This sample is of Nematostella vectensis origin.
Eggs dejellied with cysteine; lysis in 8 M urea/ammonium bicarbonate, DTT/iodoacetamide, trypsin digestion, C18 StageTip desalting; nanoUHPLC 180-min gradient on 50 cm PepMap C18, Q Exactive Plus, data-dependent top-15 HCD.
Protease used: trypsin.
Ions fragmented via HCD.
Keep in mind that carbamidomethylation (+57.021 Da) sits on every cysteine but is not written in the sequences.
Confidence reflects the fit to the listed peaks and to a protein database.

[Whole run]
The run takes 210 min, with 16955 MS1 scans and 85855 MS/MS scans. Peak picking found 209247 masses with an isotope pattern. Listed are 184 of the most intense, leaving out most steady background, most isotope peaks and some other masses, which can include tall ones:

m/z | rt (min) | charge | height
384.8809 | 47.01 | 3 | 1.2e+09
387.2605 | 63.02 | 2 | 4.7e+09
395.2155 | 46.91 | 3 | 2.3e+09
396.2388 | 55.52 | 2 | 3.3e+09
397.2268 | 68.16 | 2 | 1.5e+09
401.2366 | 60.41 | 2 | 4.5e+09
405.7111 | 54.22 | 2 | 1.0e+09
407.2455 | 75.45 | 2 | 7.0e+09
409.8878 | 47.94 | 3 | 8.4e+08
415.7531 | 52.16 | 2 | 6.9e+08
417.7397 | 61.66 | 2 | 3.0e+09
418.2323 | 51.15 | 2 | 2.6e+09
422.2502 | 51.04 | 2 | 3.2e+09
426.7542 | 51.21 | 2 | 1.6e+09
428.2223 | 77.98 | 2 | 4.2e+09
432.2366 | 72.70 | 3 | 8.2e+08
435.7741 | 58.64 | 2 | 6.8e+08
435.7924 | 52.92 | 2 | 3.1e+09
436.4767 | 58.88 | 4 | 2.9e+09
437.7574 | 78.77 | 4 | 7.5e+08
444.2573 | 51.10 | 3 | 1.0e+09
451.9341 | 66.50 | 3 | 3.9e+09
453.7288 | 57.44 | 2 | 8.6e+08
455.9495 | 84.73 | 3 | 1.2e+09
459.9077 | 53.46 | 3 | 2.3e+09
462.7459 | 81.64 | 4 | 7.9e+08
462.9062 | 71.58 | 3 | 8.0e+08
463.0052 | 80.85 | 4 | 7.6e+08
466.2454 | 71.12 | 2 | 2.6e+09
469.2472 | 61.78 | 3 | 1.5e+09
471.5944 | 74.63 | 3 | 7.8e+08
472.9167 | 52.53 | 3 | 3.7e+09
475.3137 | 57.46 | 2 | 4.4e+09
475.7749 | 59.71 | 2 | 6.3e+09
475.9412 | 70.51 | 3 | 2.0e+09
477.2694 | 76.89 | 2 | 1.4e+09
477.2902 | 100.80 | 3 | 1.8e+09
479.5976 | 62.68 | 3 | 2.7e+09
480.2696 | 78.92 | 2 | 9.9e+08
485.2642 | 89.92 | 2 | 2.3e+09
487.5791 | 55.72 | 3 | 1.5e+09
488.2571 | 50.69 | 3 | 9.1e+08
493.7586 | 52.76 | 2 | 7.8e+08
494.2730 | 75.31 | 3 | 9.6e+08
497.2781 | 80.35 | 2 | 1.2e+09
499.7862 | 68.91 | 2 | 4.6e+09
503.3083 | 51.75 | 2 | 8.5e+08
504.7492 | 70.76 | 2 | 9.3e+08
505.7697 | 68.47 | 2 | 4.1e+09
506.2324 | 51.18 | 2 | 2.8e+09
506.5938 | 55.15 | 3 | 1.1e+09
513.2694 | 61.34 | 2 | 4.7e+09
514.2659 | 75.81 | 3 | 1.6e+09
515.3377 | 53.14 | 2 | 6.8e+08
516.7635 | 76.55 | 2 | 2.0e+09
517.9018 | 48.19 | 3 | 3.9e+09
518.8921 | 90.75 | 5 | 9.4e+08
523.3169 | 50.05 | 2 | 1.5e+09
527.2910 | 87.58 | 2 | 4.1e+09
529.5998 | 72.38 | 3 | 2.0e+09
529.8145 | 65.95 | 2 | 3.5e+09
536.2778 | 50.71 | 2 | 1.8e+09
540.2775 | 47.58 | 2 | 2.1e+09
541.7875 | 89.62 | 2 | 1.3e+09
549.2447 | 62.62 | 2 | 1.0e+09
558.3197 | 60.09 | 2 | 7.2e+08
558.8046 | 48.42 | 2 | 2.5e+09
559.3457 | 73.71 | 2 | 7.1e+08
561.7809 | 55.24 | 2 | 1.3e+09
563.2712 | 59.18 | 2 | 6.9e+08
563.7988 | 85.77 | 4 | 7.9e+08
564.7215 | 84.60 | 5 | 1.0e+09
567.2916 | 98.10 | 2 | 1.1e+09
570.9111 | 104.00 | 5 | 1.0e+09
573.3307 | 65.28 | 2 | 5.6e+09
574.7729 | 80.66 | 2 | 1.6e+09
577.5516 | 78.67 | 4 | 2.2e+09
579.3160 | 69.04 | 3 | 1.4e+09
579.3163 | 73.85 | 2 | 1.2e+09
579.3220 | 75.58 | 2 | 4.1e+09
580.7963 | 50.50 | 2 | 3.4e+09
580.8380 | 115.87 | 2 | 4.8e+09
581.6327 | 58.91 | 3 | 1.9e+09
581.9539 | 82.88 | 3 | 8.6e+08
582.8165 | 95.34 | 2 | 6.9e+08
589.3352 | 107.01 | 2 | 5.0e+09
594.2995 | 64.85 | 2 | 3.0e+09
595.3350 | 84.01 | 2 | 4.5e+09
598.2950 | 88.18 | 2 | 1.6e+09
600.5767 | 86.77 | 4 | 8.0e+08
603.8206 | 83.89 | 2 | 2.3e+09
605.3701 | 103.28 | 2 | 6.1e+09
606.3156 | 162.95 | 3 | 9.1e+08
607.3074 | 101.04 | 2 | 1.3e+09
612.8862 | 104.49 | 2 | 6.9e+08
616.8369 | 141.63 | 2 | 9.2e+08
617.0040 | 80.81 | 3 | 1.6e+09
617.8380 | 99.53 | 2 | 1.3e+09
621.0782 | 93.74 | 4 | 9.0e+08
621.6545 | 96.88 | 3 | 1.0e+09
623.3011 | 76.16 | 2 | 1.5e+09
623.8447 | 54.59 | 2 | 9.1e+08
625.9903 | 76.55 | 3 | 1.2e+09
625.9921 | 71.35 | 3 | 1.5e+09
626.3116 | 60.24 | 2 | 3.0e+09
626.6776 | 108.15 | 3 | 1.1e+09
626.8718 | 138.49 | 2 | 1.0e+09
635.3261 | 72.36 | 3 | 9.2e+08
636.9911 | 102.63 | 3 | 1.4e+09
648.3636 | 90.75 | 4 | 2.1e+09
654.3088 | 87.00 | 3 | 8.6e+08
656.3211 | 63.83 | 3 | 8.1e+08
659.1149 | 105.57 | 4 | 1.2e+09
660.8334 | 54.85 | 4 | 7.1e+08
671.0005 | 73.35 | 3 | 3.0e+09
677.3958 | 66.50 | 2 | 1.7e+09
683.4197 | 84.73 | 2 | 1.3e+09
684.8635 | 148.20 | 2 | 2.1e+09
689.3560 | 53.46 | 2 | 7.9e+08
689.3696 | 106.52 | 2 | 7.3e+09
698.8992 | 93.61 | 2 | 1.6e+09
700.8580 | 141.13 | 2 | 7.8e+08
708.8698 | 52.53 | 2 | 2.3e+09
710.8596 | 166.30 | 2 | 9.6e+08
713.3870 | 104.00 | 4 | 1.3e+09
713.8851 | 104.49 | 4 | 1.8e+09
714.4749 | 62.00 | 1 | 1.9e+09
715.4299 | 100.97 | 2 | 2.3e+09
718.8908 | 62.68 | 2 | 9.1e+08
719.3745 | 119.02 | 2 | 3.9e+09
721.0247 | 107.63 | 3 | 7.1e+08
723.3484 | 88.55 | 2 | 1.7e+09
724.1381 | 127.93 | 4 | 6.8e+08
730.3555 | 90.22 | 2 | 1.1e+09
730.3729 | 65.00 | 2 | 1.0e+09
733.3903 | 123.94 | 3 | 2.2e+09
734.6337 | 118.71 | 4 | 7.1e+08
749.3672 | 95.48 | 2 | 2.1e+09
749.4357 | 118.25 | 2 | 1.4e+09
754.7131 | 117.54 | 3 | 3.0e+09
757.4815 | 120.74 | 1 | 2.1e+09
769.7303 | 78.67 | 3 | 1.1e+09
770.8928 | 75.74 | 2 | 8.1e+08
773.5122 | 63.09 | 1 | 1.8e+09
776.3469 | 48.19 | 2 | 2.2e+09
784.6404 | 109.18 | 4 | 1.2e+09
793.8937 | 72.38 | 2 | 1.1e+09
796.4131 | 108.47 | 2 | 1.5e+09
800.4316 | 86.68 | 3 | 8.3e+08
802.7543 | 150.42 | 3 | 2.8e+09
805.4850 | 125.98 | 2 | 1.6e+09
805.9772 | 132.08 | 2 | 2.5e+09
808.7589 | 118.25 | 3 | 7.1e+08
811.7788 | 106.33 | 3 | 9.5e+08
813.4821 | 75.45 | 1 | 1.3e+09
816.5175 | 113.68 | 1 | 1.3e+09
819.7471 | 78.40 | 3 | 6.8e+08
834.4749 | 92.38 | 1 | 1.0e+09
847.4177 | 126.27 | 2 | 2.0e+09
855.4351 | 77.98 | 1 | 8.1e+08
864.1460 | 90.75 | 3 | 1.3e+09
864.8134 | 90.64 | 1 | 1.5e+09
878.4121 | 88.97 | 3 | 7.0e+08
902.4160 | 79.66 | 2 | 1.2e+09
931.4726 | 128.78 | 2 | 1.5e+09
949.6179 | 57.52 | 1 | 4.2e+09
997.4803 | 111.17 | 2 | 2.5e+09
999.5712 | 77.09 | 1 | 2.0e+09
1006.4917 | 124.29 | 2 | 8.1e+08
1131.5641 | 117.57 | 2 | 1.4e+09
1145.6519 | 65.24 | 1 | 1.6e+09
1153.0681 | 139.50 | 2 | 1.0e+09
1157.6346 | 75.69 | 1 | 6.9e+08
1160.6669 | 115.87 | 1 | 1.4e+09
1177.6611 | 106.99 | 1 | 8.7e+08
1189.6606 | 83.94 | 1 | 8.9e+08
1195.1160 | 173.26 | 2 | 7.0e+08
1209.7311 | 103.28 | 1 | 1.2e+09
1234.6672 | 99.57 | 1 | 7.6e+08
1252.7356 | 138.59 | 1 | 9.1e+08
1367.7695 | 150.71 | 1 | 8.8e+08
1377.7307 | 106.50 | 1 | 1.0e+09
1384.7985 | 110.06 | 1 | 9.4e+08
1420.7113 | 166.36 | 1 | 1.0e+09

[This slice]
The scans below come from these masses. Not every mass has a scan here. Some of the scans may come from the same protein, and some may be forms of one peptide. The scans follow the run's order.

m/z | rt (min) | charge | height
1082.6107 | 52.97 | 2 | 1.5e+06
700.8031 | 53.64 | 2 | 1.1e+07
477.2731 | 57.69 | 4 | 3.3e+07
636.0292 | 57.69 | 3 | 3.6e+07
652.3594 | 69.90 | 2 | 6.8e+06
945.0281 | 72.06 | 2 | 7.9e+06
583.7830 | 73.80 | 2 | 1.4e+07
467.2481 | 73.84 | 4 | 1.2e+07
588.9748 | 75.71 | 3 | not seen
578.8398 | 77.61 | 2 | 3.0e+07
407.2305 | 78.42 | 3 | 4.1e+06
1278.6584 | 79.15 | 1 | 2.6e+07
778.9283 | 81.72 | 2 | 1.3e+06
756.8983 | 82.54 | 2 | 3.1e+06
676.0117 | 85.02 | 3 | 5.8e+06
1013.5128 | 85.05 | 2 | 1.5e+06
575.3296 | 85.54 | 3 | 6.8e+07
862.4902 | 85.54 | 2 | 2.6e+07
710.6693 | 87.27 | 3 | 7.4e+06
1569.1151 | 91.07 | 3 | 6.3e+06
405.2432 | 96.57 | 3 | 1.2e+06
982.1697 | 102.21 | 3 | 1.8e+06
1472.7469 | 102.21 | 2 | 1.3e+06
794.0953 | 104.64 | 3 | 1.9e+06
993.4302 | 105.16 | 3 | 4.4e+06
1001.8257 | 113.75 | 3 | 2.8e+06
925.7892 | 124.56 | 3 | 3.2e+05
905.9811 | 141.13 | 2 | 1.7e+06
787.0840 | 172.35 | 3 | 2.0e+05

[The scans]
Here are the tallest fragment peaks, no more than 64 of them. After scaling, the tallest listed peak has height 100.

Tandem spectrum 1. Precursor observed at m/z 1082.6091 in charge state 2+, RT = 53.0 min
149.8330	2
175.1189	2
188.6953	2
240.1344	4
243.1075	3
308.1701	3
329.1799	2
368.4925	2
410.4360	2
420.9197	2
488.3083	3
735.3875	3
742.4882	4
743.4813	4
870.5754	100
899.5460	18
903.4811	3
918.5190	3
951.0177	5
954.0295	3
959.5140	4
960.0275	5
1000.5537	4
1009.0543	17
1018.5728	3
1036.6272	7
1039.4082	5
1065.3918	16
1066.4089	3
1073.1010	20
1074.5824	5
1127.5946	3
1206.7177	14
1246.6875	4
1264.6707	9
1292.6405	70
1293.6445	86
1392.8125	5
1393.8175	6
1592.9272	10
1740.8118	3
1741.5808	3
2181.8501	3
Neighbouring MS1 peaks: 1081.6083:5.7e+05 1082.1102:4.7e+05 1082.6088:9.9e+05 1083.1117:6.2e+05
Identified fragments: 488.31 y4; 899.55 y8; 1036.63 y9; 1206.72 y11; 1392.81 y13; 1592.93 y15; 329.18 b3; 1127.59 b12; 1264.67 b13; 959.51 b19 2+; 1009.05 b20 2+; 240.13 b2-H2O; 951.02 b19-NH3 2+; 1000.55 b20-NH3 2+; 1073.10 parent-H2O 2+; 243.11 internal ANG; 308.17 internal GIH; 1393.82 y13 isotope
Top hit: EKANGATVSVGIHPSKVEIVK via the M+1 peak
Match probability: 0.90
Alternatives: none close

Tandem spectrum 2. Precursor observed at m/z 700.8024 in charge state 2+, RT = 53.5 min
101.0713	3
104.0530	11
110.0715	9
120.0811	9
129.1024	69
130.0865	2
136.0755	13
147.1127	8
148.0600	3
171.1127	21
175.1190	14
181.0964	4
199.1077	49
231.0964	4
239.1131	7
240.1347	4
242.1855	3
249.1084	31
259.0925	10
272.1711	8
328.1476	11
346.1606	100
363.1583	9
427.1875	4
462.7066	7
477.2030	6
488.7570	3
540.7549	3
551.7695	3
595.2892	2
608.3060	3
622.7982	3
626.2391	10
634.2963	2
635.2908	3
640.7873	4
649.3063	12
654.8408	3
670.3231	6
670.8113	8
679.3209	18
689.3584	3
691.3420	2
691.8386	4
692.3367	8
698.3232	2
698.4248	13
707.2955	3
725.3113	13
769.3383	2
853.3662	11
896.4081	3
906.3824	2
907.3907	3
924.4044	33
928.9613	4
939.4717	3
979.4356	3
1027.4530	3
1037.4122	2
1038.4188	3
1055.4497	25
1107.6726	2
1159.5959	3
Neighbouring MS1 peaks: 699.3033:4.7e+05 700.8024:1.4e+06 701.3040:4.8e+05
Identified fragments: 148.06 y1; 249.11 y2; 346.16 y3; 477.20 y4; 239.11 b2; 626.24 b5; 725.31 b6; 363.16 b6 2+; 853.37 b7; 427.19 b7 2+; 924.40 b8; 462.71 b8 2+; 1055.45 b9; 231.10 y2-H2O; 328.15 y3-H2O; 707.30 b6-H2O; 1038.42 b9-NH3; 896.41 a8; 1027.45 a9; 171.11 internal PT-CO; 181.10 internal PT-H2O; 199.11 internal PT; 259.09 internal EE; 101.07 immonium Q; 104.05 immonium M; 110.07 immonium H
Top hit: HTEEEVQAMPTE
Match probability: 0.99
Alternatives: none close

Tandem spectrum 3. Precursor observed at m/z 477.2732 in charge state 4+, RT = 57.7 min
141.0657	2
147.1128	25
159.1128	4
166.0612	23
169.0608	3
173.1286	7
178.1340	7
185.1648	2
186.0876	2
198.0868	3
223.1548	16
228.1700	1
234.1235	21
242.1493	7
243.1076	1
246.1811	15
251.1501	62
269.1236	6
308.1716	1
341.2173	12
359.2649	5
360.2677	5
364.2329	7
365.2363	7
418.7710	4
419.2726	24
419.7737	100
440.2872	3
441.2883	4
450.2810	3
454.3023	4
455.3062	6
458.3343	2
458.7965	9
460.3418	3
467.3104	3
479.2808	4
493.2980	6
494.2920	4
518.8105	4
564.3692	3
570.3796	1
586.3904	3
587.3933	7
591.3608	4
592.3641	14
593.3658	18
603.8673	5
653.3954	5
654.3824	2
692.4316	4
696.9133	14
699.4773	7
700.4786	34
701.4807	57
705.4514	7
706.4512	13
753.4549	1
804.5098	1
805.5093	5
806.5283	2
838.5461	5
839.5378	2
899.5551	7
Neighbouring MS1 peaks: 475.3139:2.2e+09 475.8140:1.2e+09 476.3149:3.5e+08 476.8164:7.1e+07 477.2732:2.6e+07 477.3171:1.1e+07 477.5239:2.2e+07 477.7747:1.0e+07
Identified fragments: 147.11 y1; 246.18 y2; 359.26 y3; 899.56 y8; 450.28 y8 2+; 518.81 y9 2+; 603.87 y11 2+; 653.40 y12 2+; 696.91 y13 2+; 186.09 b2; 243.11 b3; 228.17 y2-H2O; 169.06 b2-NH3
Top hit: ANGATVSVGIHPSKVEIVK
Match probability: 0.90
Alternatives: none close

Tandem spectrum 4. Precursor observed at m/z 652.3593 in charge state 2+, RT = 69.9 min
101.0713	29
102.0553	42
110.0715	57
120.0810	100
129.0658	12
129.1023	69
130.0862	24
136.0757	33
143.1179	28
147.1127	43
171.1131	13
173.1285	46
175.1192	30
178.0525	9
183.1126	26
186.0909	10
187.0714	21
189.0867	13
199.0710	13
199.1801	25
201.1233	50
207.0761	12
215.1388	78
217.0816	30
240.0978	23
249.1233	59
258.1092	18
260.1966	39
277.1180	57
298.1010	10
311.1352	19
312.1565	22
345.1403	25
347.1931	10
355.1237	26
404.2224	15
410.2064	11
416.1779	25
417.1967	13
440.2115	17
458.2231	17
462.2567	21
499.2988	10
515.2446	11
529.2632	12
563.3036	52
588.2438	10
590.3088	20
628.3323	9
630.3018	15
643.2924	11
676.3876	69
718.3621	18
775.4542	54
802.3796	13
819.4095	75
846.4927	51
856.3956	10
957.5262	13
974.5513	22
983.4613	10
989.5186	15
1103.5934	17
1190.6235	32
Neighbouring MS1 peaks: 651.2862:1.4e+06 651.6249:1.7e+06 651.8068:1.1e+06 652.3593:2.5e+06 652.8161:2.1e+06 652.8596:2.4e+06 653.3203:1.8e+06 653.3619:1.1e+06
Identified fragments: 147.11 y1; 260.20 y2; 462.26 y4; 563.30 y5; 676.39 y6; 775.45 y7; 846.49 y8; 974.55 y9; 1103.59 y10; 1190.62 y11; 201.12 b2; 458.22 b4; 529.26 b5; 628.33 b6; 129.10 y1-H2O; 130.09 y1-NH3; 957.53 y9-NH3; 183.11 b2-H2O; 312.16 b3-H2O; 440.21 b4-H2O; 173.13 a2; 345.14 internal SEQ; 416.18 internal SEQA; 417.20 internal ITSD; 101.07 immonium Q; 102.06 immonium E
Top hit: ISEQAVITSDIK
Match probability: 0.99
Alternatives: none close

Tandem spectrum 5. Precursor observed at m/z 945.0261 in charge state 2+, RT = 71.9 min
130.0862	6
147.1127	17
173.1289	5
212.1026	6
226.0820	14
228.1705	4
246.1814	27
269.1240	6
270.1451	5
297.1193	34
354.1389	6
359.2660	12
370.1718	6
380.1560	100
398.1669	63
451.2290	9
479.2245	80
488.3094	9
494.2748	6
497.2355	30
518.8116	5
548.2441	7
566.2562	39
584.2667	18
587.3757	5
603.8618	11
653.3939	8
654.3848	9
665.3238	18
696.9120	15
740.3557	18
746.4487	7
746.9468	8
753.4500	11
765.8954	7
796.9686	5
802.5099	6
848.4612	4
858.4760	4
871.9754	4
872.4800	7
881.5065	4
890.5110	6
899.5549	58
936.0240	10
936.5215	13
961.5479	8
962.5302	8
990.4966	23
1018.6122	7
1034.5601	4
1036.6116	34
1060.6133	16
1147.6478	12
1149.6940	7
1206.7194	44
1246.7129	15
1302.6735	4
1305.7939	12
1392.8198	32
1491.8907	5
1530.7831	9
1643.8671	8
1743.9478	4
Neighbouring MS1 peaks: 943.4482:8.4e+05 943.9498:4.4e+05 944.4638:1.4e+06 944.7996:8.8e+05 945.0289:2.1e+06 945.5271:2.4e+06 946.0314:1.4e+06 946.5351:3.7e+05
Against scan 3, this peptide measures about 17.03 Da lighter. Shared peaks include that scan's y1, y2, y3, y8, y9 2+, y11 2+, y12 2+ and y13 2+. Moved by the same mass: that scan's b3 to 226.08.
Identified fragments: 147.11 y1; 246.18 y2; 359.27 y3; 488.31 y4; 587.38 y5; 802.51 y7; 899.55 y8; 1036.61 y9; 518.81 y9 2+; 1149.69 y10; 1206.72 y11; 603.86 y11 2+; 1305.79 y12; 653.39 y12 2+; 1392.82 y13; 696.91 y13 2+; 1491.89 y14; 746.45 y14 2+; 796.97 y15 2+; 226.08 b3; 297.12 b4; 398.17 b5; 497.24 b6; 584.27 b7; 740.36 b9; 990.50 b11; 1302.67 b14; 1530.78 b16; 765.90 b16 2+; 1643.87 b17; 871.98 b18 2+; 130.09 y1-NH3; 228.17 y2-H2O; 1018.61 y9-H2O; 380.16 b5-H2O; 479.22 b6-H2O; 566.26 b7-H2O; 665.32 b8-H2O; 269.12 a4; 370.17 a5; 936.02 parent-H2O 2+; 936.52 parent-NH3 2+; 654.38 internal PSKVEI; 746.95 y14 2+ isotope; 872.48 b18 2+ isotope
Top hit: AN[-17.0265]GATVSVGIHPSKVEIVK
Match probability: 0.70
Alternatives: none close

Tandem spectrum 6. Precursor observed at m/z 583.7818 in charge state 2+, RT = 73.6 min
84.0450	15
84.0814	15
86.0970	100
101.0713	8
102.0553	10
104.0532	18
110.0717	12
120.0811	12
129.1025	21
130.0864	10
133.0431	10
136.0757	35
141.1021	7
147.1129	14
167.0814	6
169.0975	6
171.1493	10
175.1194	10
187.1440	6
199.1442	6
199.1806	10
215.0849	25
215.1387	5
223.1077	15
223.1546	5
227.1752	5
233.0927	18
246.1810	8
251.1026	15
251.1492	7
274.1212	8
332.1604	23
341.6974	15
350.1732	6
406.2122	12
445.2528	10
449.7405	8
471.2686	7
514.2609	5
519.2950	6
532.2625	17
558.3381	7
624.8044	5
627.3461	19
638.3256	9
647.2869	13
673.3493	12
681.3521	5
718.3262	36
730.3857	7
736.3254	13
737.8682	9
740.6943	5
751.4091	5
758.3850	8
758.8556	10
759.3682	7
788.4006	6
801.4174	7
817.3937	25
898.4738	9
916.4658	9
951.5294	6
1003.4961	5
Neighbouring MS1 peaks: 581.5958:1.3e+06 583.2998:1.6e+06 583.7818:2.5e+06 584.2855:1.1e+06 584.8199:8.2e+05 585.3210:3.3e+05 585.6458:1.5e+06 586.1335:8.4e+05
Identified fragments: 175.12 y1; 532.26 y4; 647.29 y5; 718.33 y6; 817.39 y7; 916.47 y8; 1003.50 y9; 251.10 b2; 350.17 b3; 233.09 b2-H2O; 332.16 b3-H2O; 223.11 a2; 136.08 immonium Y
Top hit: YSVVADWNGR
Match probability: 0.99
Alternatives: none close

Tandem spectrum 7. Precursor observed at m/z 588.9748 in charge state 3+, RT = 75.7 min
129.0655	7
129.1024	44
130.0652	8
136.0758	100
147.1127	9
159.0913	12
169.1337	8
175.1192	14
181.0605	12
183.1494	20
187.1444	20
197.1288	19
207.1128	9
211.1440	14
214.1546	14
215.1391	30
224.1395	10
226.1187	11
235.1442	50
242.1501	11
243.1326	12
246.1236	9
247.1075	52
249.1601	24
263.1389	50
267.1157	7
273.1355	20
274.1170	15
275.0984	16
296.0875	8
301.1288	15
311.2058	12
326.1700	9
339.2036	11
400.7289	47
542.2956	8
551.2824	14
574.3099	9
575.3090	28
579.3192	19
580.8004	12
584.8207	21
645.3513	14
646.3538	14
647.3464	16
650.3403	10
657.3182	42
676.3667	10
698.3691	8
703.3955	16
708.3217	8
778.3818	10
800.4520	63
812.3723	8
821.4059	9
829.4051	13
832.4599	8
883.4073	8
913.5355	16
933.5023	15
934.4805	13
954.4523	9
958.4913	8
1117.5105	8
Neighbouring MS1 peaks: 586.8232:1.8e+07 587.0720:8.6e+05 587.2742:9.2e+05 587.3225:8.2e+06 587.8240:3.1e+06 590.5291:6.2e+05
Identified fragments: 175.12 y1; 812.37 y6; 883.41 y7; 954.45 y8; 1117.51 y9; 657.32 y11 2+; 551.28 y15 3+; 211.14 b2; 339.20 b4; 183.15 a2; 311.21 a4; 226.12 internal PAG; 242.15 internal AGI; 136.08 immonium Y
Top hit: LPAGIPVYAAGKYECR
Match probability: 0.99
Alternatives: none close

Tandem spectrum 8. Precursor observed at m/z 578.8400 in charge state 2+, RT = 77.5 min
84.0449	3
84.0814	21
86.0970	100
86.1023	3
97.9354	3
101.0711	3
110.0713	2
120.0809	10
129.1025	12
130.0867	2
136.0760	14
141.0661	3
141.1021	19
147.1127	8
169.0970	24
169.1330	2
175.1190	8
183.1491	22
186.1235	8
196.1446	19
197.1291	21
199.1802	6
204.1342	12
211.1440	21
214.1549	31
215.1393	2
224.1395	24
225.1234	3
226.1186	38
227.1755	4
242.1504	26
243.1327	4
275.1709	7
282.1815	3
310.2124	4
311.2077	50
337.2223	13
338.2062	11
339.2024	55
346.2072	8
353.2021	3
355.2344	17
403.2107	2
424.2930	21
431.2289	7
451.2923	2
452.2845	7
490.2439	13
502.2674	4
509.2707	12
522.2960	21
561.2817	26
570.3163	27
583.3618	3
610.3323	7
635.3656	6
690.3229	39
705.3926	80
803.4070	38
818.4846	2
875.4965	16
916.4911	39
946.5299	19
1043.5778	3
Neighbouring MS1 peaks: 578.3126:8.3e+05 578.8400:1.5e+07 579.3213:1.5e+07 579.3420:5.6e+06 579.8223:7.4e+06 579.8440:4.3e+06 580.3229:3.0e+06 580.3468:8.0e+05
Against scan 7, the neutral mass is about 608.24 Da lighter. Shared peaks include that scan's b2 and b4. Moved by the same mass, divided by the ion's charge: that scan's y6 to 204.13 (y2 here), y7 to 275.17 (y3 here), y8 to 346.21 (y4 here), y9 to 509.27 (y5 here), y11 2+ to 353.20 (y7 2+ here).
Identified fragments: 147.11 y1; 204.13 y2; 275.17 y3; 346.21 y4; 509.27 y5; 705.39 y7; 353.20 y7 2+; 818.48 y8; 875.50 y9; 946.53 y10; 1043.58 y11; 522.30 y11 2+; 211.14 b2; 282.18 b3; 339.20 b4; 452.28 b5; 129.10 y1-H2O; 130.09 y1-NH3; 186.12 y2-H2O; 183.15 a2; 311.21 a4; 424.29 a5; 141.10 internal PA-CO; 169.10 internal PA; 169.13 internal PV-CO; 197.13 internal PV; 226.12 internal PAG; 242.15 internal AGI; 310.21 internal IPV; 431.23 internal PVYA; 502.27 internal PVYAA; 84.08 immonium K-NH3; 86.10 immonium L/I; 136.08 immonium Y
Top hit: LPAGIPVYAAGK
Match probability: 0.99
Alternatives: none close

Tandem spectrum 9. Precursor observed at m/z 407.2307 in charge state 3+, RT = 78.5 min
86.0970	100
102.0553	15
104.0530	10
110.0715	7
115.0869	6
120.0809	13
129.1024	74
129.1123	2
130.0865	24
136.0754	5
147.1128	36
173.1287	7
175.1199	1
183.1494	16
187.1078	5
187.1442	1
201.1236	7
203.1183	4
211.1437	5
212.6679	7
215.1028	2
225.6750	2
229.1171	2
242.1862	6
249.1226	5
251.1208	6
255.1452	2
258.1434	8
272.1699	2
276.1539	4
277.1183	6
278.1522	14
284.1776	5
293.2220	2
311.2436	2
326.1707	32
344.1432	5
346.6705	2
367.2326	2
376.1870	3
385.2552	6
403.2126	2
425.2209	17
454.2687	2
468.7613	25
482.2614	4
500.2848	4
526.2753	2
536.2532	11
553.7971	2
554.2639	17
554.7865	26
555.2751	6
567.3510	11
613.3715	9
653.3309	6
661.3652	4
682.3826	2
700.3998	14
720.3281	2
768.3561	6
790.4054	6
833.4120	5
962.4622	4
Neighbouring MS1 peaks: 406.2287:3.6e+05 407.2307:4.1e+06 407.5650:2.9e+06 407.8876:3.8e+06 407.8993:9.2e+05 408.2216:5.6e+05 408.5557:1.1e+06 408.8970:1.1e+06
Identified fragments: 147.11 y1; 278.15 y2; 425.22 y3; 554.26 y4; 653.33 y5; 768.36 y6; 553.80 y9 2+; 242.19 b2; 567.35 b5; 284.18 b5 2+; 129.10 y1-H2O; 130.09 y1-NH3; 536.25 y4-H2O; 311.24 a3; 183.15 internal PI-CO; 187.11 internal DV-CO; 201.12 internal ID-CO; 211.14 internal PI; 215.10 internal DV; 229.12 internal ID; 249.12 internal EF-CO; 277.12 internal EF; 326.17 internal PID; 344.14 internal DVE; 376.19 internal VEF; 454.27 internal KPID; 86.10 immonium L/I; 102.06 immonium E; 104.05 immonium M; 120.08 immonium F
Top hit: LKPIDVEFMK
Match probability: 0.99
Alternatives: none close

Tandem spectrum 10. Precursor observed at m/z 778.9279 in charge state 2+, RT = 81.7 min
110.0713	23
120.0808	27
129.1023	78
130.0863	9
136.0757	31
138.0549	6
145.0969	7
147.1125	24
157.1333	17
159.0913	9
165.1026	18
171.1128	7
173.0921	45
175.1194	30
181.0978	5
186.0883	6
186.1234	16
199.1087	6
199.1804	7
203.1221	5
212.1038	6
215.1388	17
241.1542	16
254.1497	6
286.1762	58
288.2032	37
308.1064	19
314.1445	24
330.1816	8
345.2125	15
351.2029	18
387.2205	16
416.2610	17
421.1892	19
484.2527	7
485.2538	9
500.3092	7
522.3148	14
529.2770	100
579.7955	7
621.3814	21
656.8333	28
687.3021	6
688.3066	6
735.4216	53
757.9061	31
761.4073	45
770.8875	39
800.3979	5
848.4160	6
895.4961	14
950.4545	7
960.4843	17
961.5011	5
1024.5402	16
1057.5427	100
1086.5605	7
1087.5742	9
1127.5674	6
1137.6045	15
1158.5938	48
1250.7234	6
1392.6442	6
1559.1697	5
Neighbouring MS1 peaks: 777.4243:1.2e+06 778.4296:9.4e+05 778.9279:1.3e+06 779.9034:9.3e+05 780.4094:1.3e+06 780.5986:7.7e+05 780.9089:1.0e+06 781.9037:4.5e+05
Identified fragments: 175.12 y1; 288.20 y2; 960.48 y8; 1057.54 y9; 529.28 y9 2+; 1158.59 y10; 579.80 y10 2+; 173.09 b2; 286.18 b3; 500.31 b5; 145.10 a2
Top hit: TALITPPSQVCTLR
Match probability: 0.99
Alternatives: none close

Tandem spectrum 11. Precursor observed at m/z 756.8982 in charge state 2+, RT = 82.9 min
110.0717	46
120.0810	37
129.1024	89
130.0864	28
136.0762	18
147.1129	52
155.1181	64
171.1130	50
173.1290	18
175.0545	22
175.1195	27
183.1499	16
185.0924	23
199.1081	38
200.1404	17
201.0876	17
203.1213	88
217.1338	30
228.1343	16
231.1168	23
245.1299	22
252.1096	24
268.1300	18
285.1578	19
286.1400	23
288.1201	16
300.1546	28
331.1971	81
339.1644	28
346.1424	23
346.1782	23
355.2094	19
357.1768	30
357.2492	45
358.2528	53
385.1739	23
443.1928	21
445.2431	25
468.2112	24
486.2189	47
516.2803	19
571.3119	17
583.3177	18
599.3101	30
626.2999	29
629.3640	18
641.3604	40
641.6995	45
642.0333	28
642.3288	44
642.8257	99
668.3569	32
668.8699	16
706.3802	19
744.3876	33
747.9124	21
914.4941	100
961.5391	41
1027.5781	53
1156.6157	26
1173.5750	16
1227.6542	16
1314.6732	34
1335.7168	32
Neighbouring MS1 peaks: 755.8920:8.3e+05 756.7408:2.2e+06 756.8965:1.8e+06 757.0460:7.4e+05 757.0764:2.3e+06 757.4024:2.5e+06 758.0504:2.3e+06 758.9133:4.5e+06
Identified fragments: 147.11 y1; 331.20 y3; 445.24 y4; 516.28 y5; 629.36 y6; 744.39 y7; 914.49 y9; 1027.58 y10; 1156.62 y11; 1227.65 y12; 1314.67 y13; 706.38 y14 2+; 199.11 b2; 286.14 b3; 357.18 b4; 486.22 b5; 599.31 b6; 129.10 y1-H2O; 130.09 y1-NH3; 268.13 b3-H2O; 339.16 b4-H2O; 468.21 b5-H2O; 171.11 a2; 571.31 a6; 288.12 internal SAE; 300.15 internal EIG; 385.17 internal PSAE
Top hit: TPSAEIGIDLANPSK
Match probability: 0.99
Alternatives: none close

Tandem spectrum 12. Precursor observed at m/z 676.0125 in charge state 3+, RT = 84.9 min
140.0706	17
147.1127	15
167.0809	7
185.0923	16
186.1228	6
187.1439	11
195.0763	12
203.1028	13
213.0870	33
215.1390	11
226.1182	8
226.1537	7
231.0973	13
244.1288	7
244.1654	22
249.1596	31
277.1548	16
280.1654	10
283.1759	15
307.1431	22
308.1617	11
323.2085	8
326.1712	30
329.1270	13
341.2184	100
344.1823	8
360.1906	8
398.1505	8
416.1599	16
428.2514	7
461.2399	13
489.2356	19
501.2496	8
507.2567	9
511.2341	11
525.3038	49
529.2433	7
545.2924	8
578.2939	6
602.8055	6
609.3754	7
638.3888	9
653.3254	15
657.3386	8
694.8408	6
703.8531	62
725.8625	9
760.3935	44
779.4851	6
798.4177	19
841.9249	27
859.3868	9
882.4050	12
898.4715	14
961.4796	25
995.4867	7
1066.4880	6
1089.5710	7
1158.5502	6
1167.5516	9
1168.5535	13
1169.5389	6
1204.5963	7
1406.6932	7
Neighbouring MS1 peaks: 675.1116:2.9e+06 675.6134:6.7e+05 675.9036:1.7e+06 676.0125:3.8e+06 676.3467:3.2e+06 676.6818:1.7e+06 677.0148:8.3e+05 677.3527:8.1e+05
Identified fragments: 147.11 y1; 244.17 y2; 341.22 y3; 428.25 y4; 525.30 y5; 638.39 y6; 798.42 y7; 961.48 y8; 1089.57 y9; 545.29 y9 2+; 1204.60 y10; 602.81 y10 2+; 653.33 y11 2+; 1406.69 y12; 703.85 y12 2+; 760.39 y13 2+; 841.92 y14 2+; 898.47 y15 2+; 231.10 b2; 344.18 b3; 226.15 y2-H2O; 323.21 y3-H2O; 694.84 y12-H2O 2+; 213.09 b2-H2O; 326.17 b3-H2O; 489.24 b4-H2O; 203.10 a2; 167.08 internal PS-H2O; 185.09 internal PS; 187.14 internal TL-CO; 215.14 internal TL; 244.13 internal DK; 249.16 internal LY-CO; 277.15 internal LY
Top hit: ETLYITTDKYCIPSPPK
Match probability: 0.99
Alternatives: none close

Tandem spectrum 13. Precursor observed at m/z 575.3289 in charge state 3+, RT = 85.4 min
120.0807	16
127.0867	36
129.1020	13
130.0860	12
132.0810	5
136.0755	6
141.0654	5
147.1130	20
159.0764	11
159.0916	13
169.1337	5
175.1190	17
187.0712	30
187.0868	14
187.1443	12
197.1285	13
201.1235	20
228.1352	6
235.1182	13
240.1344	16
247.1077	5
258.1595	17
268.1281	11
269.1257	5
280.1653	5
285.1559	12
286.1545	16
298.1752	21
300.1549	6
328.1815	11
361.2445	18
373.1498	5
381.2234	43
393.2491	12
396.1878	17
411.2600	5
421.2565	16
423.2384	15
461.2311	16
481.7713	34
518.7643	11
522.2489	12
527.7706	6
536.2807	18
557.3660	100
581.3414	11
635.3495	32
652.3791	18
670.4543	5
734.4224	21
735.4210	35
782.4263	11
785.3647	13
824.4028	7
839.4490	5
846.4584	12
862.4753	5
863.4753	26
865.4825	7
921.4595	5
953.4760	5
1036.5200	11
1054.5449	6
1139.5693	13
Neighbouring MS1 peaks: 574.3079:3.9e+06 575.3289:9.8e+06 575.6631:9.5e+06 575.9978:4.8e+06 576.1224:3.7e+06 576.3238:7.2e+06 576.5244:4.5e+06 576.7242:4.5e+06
Identified fragments: 147.11 y1; 361.24 y3; 557.37 y5; 670.45 y6; 536.28 b5; 782.43 b7; 839.45 b8; 953.48 b9; 1054.54 b10; 527.77 b10 2+; 129.10 y1-H2O; 130.09 y1-NH3; 1036.52 b10-H2O; 518.76 b10-H2O 2+; 280.17 internal PVT-H2O; 298.18 internal PVT; 411.26 internal TIPV; 120.08 immonium F
Top hit: TPLHSFVGNTIPVTIK
Match probability: 0.98
Alternatives: none close

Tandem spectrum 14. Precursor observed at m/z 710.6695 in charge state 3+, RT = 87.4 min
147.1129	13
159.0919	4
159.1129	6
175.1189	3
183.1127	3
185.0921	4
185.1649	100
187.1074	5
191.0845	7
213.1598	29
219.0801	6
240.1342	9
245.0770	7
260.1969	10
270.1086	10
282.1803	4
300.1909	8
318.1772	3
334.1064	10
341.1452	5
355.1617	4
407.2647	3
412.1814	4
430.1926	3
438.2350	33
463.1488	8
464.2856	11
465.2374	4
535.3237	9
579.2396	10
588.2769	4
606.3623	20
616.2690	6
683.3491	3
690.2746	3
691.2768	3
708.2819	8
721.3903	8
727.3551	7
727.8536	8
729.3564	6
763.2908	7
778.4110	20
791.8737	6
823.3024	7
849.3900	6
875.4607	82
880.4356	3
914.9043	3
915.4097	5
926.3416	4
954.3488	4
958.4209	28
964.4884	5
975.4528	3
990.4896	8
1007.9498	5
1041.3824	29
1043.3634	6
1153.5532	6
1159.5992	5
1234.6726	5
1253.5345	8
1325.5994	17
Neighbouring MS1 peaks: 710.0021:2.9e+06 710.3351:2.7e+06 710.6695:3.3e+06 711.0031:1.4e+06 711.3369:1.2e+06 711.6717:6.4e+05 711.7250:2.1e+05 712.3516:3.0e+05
Identified fragments: 147.11 y1; 318.18 y3; 465.24 y4; 964.49 y9; 1253.53 b12; 187.11 y2-NH3; 183.11 b2-H2O
Top hit: LSDAAQFTCTASNGLQFNGK
Match probability: 0.90
Alternatives: none close

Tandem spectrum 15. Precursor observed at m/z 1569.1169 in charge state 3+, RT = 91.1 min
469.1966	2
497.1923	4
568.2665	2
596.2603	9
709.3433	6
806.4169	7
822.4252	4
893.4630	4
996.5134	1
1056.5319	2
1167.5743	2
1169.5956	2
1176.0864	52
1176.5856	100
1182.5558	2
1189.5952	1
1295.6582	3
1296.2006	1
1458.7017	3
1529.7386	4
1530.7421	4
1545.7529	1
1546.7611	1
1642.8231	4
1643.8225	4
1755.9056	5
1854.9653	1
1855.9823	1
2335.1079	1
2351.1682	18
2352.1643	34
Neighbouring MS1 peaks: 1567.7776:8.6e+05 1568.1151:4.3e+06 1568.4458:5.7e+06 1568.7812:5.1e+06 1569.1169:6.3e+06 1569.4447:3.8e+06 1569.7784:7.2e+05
Identified fragments: 2351.17 y19; 1176.09 y19 2+; 1176.59 b10; 2352.16 b21; 1167.57 y19-NH3 2+; 2335.11 b21-NH3
Top hit: LIESQETFDLLVNNAGFAIFESFLEIKPESFDRM[+15.9949]HETNVR via the M+3 peak
Match probability: 0.45
Alternatives: none close

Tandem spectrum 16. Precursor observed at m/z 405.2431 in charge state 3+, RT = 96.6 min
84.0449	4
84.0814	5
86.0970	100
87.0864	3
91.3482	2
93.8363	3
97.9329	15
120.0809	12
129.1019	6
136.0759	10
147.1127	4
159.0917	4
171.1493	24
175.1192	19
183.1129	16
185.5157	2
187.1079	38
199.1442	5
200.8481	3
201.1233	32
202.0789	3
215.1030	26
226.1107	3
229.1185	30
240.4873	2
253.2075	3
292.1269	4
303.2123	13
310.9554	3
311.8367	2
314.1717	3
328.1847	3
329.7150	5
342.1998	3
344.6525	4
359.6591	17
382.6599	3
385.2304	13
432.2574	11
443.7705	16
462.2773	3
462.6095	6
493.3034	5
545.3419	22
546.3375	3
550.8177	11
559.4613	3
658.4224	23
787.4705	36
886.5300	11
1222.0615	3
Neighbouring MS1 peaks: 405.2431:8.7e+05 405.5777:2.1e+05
Identified fragments: 175.12 y1; 303.21 y2; 432.26 y3; 545.34 y4; 658.42 y5; 329.72 y5 2+; 787.47 y6; 886.53 y7; 443.77 y7 2+; 493.30 y8 2+; 550.82 y9 2+; 229.12 b2; 328.18 b3; 385.23 y6-H2O 2+; 201.12 a2; 171.15 internal VV-CO; 187.11 internal DV-CO; 199.14 internal VV; 215.10 internal DV; 314.17 internal DVV; 342.20 internal VEL; 84.04 immonium E-H2O; 84.08 immonium K-NH3; 86.10 immonium L/I
Top hit: LDVVELLEKR
Match probability: 0.99
Alternatives: none close

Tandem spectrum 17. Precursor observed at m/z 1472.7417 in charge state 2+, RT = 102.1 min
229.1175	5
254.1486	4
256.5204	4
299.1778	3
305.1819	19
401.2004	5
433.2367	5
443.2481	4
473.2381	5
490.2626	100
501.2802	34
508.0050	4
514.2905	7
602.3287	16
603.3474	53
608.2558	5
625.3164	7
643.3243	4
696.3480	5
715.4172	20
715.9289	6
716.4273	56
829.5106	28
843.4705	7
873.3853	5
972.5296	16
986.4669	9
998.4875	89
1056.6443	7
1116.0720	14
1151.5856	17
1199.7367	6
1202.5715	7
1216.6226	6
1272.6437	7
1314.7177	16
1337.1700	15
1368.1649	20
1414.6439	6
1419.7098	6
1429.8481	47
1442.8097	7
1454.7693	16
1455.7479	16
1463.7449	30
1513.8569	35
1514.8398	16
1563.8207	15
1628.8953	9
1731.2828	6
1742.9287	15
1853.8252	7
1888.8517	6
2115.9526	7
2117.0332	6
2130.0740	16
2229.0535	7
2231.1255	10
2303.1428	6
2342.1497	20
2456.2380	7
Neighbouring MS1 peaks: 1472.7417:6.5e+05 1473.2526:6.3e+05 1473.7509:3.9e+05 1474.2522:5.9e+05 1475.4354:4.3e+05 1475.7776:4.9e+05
Identified fragments: 305.18 y3; 433.24 y4; 490.26 y5; 603.35 y6; 716.43 y7; 829.51 y8; 1056.64 y10; 1314.72 y12; 1442.81 y13; 1513.86 y14; 1628.90 y15; 1742.93 y16; 2130.07 y19; 2231.13 y20; 1116.07 y20 2+; 1151.59 y21 2+; 1272.64 y23 2+; 1337.17 y24 2+; 401.20 b4; 514.29 b5; 643.32 b6; 1202.57 b11; 1888.85 b17; 2115.95 b19; 2229.05 b20; 2342.15 b21; 473.24 y5-NH3; 254.15 b3-H2O; 625.32 b6-H2O; 696.35 b7-H2O; 1463.74 parent-H2O 2+; 229.12 internal VE; 443.25 internal TVEL
Top hit: ATVELEATCNLNDAKEEQVLLLGQTGK
Match probability: 0.90
Alternatives: none close

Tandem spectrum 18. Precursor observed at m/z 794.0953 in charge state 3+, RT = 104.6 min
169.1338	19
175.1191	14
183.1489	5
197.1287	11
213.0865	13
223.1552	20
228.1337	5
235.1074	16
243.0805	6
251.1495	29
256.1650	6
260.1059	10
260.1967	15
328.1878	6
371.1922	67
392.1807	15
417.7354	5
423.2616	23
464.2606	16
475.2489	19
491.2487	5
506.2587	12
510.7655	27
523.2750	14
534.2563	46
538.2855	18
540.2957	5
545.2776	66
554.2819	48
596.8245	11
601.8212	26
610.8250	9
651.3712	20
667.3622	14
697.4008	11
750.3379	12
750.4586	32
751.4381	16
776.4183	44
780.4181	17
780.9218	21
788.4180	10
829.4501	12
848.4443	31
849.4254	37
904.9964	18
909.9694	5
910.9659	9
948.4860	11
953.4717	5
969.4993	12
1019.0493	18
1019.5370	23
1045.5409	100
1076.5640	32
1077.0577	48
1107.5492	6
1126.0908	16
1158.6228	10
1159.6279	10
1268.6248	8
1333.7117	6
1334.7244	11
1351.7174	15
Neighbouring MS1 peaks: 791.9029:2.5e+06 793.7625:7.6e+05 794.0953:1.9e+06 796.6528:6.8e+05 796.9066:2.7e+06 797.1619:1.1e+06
Identified fragments: 175.12 y1; 464.26 y4; 849.43 y8; 948.49 y9; 1045.54 y10; 523.28 y10 2+; 1158.62 y11; 251.15 b2; 697.40 b6; 417.74 b7 2+; 475.25 b8 2+; 510.77 b9 2+; 1107.55 b10; 554.28 b10 2+; 610.83 b11 2+; 1333.71 b12; 667.36 b12 2+; 545.28 b10-H2O 2+; 601.82 b11-H2O 2+; 223.16 a2; 256.17 internal VVG; 1159.63 y11 isotope; 1334.72 b12 isotope
Top hit: HLIGYLHDASILPVVGNDAFAR via the M+2 peak
Match probability: 0.99
Alternatives: none close

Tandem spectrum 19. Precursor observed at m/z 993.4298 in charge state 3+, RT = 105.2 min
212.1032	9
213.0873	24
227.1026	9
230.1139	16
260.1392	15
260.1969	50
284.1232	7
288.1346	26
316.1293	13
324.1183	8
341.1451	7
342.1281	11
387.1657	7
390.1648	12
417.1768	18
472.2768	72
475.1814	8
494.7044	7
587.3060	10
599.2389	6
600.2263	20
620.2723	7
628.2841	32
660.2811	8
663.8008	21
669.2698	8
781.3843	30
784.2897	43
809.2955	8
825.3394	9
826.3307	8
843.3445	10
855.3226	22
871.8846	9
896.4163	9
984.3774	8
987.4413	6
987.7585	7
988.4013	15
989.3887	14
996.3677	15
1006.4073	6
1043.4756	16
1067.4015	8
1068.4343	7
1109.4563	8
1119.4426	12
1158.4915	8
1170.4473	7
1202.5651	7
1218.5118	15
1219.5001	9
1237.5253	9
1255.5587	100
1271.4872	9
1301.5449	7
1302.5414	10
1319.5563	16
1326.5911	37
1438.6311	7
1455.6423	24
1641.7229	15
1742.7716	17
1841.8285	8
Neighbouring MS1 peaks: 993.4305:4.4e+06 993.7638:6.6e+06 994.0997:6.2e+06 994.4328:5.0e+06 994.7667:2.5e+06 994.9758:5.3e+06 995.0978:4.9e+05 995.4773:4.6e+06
Identified fragments: 260.20 y2; 472.28 y4; 587.31 y5; 781.38 y7; 896.42 y8; 1043.48 y9; 1158.49 y10; 1255.56 y11; 628.28 y11 2+; 1326.59 y12; 663.80 y12 2+; 1455.64 y13; 1641.72 y14; 1742.77 y15; 871.88 y15 2+; 1841.83 y16; 230.11 b2; 843.34 b8; 1006.41 b9; 1302.54 b23 2+; 1438.63 y13-NH3; 1301.54 y23-H2O 2+; 212.10 b2-H2O; 213.09 b2-NH3; 341.15 b3-H2O; 342.13 b3-NH3; 599.24 b6-H2O; 600.23 b6-NH3; 825.34 b8-H2O; 826.33 b8-NH3; 988.40 b9-H2O; 989.39 b9-NH3; 1119.44 b10-H2O; 1218.51 b11-H2O; 1219.50 b11-NH3; 1319.56 b12-H2O; 987.44 parent-H2O 3+; 987.76 parent-NH3 3+; 227.10 internal PE; 260.14 internal TW-CO; 284.12 internal GPE; 288.13 internal TW; 316.13 internal WE; 387.17 internal WEA; 390.16 internal PEY; 417.18 internal TWE; 475.18 internal PDFD; 620.27 internal PEYMV
Top hit: QTESNGPEYMVTWEAPDFDGHDPDLK
Match probability: 0.99
Alternatives: none close

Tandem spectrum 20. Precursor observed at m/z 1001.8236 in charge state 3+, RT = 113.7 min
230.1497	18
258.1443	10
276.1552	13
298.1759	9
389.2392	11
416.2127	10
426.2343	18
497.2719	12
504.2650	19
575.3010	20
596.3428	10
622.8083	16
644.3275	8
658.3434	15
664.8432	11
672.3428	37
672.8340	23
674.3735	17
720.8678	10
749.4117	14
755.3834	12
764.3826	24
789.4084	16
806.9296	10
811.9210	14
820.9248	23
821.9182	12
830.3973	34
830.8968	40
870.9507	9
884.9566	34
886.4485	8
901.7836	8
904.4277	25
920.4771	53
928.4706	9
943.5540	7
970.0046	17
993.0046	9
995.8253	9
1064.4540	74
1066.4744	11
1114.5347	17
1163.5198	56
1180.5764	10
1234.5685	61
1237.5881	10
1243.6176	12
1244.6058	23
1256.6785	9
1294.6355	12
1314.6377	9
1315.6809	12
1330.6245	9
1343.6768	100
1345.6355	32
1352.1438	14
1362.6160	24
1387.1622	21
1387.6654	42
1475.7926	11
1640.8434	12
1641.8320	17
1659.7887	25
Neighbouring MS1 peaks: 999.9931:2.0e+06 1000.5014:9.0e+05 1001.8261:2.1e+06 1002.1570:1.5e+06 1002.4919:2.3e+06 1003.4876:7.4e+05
Identified fragments: 276.16 y2; 389.24 y3; 504.27 y4; 575.30 y5; 674.37 y6; 904.43 y8; 1064.45 y9; 1163.52 y10; 1234.57 y11; 1362.62 y12; 1659.79 y15; 830.40 y15 2+; 1237.59 y22 2+; 1387.16 y25 2+; 230.15 b2; 416.21 b4; 644.33 b6; 1244.61 b11; 622.81 b11 2+; 1343.68 b12; 672.34 b12 2+; 720.87 b13 2+; 764.38 b14 2+; 1640.84 b15; 820.92 b15 2+; 884.96 b16 2+; 920.48 b17 2+; 970.00 b18 2+; 258.14 y2-H2O; 755.38 b14-H2O 2+; 811.92 b15-H2O 2+; 1315.68 a12; 995.83 parent-NH3 3+; 298.18 internal PSI; 426.23 internal PSIQ; 497.27 internal PSIQA; 596.34 internal PSIQAV; 830.90 y15 2+ isotope; 1387.67 y25 2+ isotope
Top hit: TKADLDSLRDEVPSIQAVCDDVADIEK via the M+1 peak
Match probability: 0.99
Alternatives: none close

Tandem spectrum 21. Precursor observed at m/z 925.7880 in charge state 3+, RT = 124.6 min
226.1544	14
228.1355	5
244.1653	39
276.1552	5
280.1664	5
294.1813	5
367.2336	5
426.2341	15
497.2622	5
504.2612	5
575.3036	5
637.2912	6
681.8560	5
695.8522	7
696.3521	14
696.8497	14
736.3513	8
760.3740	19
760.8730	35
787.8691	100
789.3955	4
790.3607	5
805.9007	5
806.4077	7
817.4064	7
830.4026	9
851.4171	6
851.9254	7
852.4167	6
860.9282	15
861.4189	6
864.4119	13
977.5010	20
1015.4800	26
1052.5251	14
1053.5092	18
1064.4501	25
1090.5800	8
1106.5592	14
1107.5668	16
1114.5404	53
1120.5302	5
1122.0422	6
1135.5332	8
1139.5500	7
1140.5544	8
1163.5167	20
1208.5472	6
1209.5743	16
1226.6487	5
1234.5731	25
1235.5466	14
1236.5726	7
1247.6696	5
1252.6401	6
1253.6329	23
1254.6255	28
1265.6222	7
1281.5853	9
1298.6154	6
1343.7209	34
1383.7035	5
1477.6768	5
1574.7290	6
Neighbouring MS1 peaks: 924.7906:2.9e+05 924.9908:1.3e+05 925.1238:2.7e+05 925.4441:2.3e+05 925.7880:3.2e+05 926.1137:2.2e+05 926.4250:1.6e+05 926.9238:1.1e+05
Identified fragments: 276.16 y2; 504.26 y4; 575.30 y5; 789.40 y7; 1064.45 y9; 1163.52 y10; 1234.57 y11; 830.40 y15 2+; 1015.48 b9; 1114.54 b10; 1298.62 b12; 805.90 b15 2+; 1135.53 b21 2+; 1281.59 b12-NH3; 426.23 internal PSIQ; 806.41 b15 2+ isotope
Top hit: ADLDSLRDEVPSIQAVCDDVADIEK via the M+2 peak
Match probability: 0.90
Alternatives: none close

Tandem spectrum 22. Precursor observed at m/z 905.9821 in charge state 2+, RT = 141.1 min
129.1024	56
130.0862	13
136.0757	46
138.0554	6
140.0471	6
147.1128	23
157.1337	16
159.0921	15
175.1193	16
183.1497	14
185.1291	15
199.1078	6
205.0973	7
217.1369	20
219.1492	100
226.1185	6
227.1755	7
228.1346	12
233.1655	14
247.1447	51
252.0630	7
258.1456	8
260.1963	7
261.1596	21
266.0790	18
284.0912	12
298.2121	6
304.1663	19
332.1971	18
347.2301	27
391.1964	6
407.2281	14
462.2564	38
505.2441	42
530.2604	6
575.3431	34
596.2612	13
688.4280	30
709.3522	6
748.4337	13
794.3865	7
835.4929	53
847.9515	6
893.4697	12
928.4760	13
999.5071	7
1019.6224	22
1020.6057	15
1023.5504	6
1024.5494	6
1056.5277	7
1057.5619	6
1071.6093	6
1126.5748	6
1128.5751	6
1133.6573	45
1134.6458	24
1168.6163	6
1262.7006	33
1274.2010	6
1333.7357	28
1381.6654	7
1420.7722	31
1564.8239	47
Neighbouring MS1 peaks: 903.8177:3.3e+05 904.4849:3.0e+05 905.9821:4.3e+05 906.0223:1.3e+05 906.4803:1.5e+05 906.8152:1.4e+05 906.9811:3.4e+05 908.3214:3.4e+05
Identified fragments: 147.11 y1; 260.20 y2; 347.23 y3; 462.26 y4; 575.34 y5; 688.43 y6; 835.49 y7; 1019.62 y9; 1133.66 y10; 1262.70 y11; 1333.74 y12; 1420.77 y13; 1564.82 y15; 247.14 b2; 304.17 b3; 391.20 b4; 129.10 y1-H2O; 130.09 y1-NH3; 219.15 a2; 157.13 internal LA-CO; 185.13 internal LA; 205.10 internal FG; 227.18 internal LL; 228.13 internal NL; 233.17 internal FL-CO; 261.16 internal FL; 332.20 internal LAF
Top hit: VFGSSAENLAFLLDSLK
Match probability: 0.99
Alternatives: none close

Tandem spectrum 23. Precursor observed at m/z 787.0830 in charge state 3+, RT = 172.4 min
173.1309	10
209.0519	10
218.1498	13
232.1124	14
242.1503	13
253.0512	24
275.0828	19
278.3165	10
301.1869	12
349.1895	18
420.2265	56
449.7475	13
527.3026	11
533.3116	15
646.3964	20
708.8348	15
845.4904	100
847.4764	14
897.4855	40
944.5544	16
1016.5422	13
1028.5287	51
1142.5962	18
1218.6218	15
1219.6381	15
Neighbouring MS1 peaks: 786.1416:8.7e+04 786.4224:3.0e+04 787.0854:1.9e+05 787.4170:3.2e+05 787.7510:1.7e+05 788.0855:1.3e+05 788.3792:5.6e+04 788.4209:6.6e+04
Identified fragments: 218.15 y2; 349.19 y3; 420.23 y4; 533.31 y5; 646.40 y6; 845.49 y8; 944.55 y9; 1218.62 y11; 527.30 b5; 897.49 b8; 1028.53 b9; 242.15 internal IQ; 275.08 internal NC
Top hit: KGPMLIQEMINCVAQLIAMAK
Match probability: 0.99
Alternatives: none close

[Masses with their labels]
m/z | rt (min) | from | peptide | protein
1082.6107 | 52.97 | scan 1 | EKANGATVSVGIHPSKVEIVK via the M+1 peak | KOW domain-containing protein (A7RGT2)
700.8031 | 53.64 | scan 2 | HTEEEVQAMPTE | KOW domain-containing protein (A7RGT2)
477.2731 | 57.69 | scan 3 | ANGATVSVGIHPSKVEIVK | KOW domain-containing protein (A7RGT2)
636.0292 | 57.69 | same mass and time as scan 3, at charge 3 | ANGATVSVGIHPSKVEIVK | KOW domain-containing protein (A7RGT2)
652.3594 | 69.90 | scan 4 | ISEQAVITSDIK | Uncharacterized protein (A7RYG0)
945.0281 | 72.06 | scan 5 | AN[-17.0265]GATVSVGIHPSKVEIVK (uncertain) | KOW domain-containing protein (A7RGT2), if the peptide is right
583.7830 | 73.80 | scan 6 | YSVVADWNGR | Uncharacterized protein (A7RYG0)
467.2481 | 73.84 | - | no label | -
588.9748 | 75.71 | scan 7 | LPAGIPVYAAGKYECR | Uncharacterized protein (A7RYG0)
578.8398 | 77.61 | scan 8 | LPAGIPVYAAGK | Uncharacterized protein (A7RYG0)
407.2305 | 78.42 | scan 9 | LKPIDVEFMK | Septin-type G domain-containing protein (A7RKG1)
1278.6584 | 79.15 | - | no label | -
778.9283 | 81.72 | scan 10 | TALITPPSQVCTLR | J domain-containing protein (A7RPA9)
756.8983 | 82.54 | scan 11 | TPSAEIGIDLANPSK | Uncharacterized protein (A7RYG0)
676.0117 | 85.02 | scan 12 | ETLYITTDKYCIPSPPK | Uncharacterized protein (A7RYG0)
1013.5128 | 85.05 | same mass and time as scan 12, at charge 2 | ETLYITTDKYCIPSPPK | Uncharacterized protein (A7RYG0)
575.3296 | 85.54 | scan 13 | TPLHSFVGNTIPVTIK | Uncharacterized protein (A7RYG0)
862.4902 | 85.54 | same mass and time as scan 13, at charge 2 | TPLHSFVGNTIPVTIK | Uncharacterized protein (A7RYG0)
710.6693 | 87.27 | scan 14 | LSDAAQFTCTASNGLQFNGK | Uncharacterized protein (A7RYG0)
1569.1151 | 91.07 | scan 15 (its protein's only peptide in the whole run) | LIESQETFDLLVNNAGFAIFESFLEIKPESFDRM[+15.9949]HETNVR via the M+3 peak (only a guess) | L-xylulose reductase (A7S0F0), if the peptide is right (rests on one peptide)
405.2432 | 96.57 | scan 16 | LDVVELLEKR | Origin recognition complex subunit 4 (A7RZZ9)
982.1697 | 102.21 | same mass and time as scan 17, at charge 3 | ATVELEATCNLNDAKEEQVLLLGQTGK | Uncharacterized protein (A7RYG0)
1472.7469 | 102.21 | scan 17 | ATVELEATCNLNDAKEEQVLLLGQTGK | Uncharacterized protein (A7RYG0)
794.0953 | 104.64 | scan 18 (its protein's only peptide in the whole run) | HLIGYLHDASILPVVGNDAFAR via the M+2 peak | psmg2 (rests on one peptide)
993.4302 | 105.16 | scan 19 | QTESNGPEYMVTWEAPDFDGHDPDLK | Uncharacterized protein (A7RYG0)
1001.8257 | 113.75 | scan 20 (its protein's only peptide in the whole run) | TKADLDSLRDEVPSIQAVCDDVADIEK via the M+1 peak | L-xylulose reductase (A7S0F0) (rests on one peptide)
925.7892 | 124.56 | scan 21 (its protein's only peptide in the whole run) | ADLDSLRDEVPSIQAVCDDVADIEK via the M+2 peak | L-xylulose reductase (A7S0F0) (rests on one peptide)
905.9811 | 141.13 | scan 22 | VFGSSAENLAFLLDSLK | Origin recognition complex subunit 4 (A7RZZ9)
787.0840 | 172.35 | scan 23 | KGPMLIQEMINCVAQLIAMAK | J domain-containing protein (A7RPA9)

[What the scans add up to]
- Scans 1, 2 and 3: 3 peptides of KOW domain-containing protein (NEMVEDRAFT_v1g236320, A7RGT2). These scans cover residues 88-108 and 133-144 of its 144 residues. Scan 5 may belong here too.
- Scans 4, 6, 7, 8, 11, 12, 13, 14, 17 and 19: 10 peptides of Uncharacterized protein (NEMVEDRAFT_v1g236748, A7RYG0). These scans cover residues 79-94, 100-126, 176-185, 240-254, 295-306, 358-377, 402-417, 562-578 and 583-608 of its 753 residues.
- Scans 10 and 23: 2 peptides of J domain-containing protein (NEMVEDRAFT_v1g88731, A7RPA9). These scans cover residues 332-352 and 643-656 of its 696 residues.
- Scans 16 and 22: 2 peptides of Origin recognition complex subunit 4 (NEMVEDRAFT_v1g99492, A7RZZ9). These scans cover residues 92-108 and 158-167 of its 396 residues.
- Scans 20 and 21: 2 peptides of L-xylulose reductase (NEMVEDRAFT_v1g23923, A7S0F0). These scans cover residues 40-66 of its 210 residues. Scan 15 may belong here too.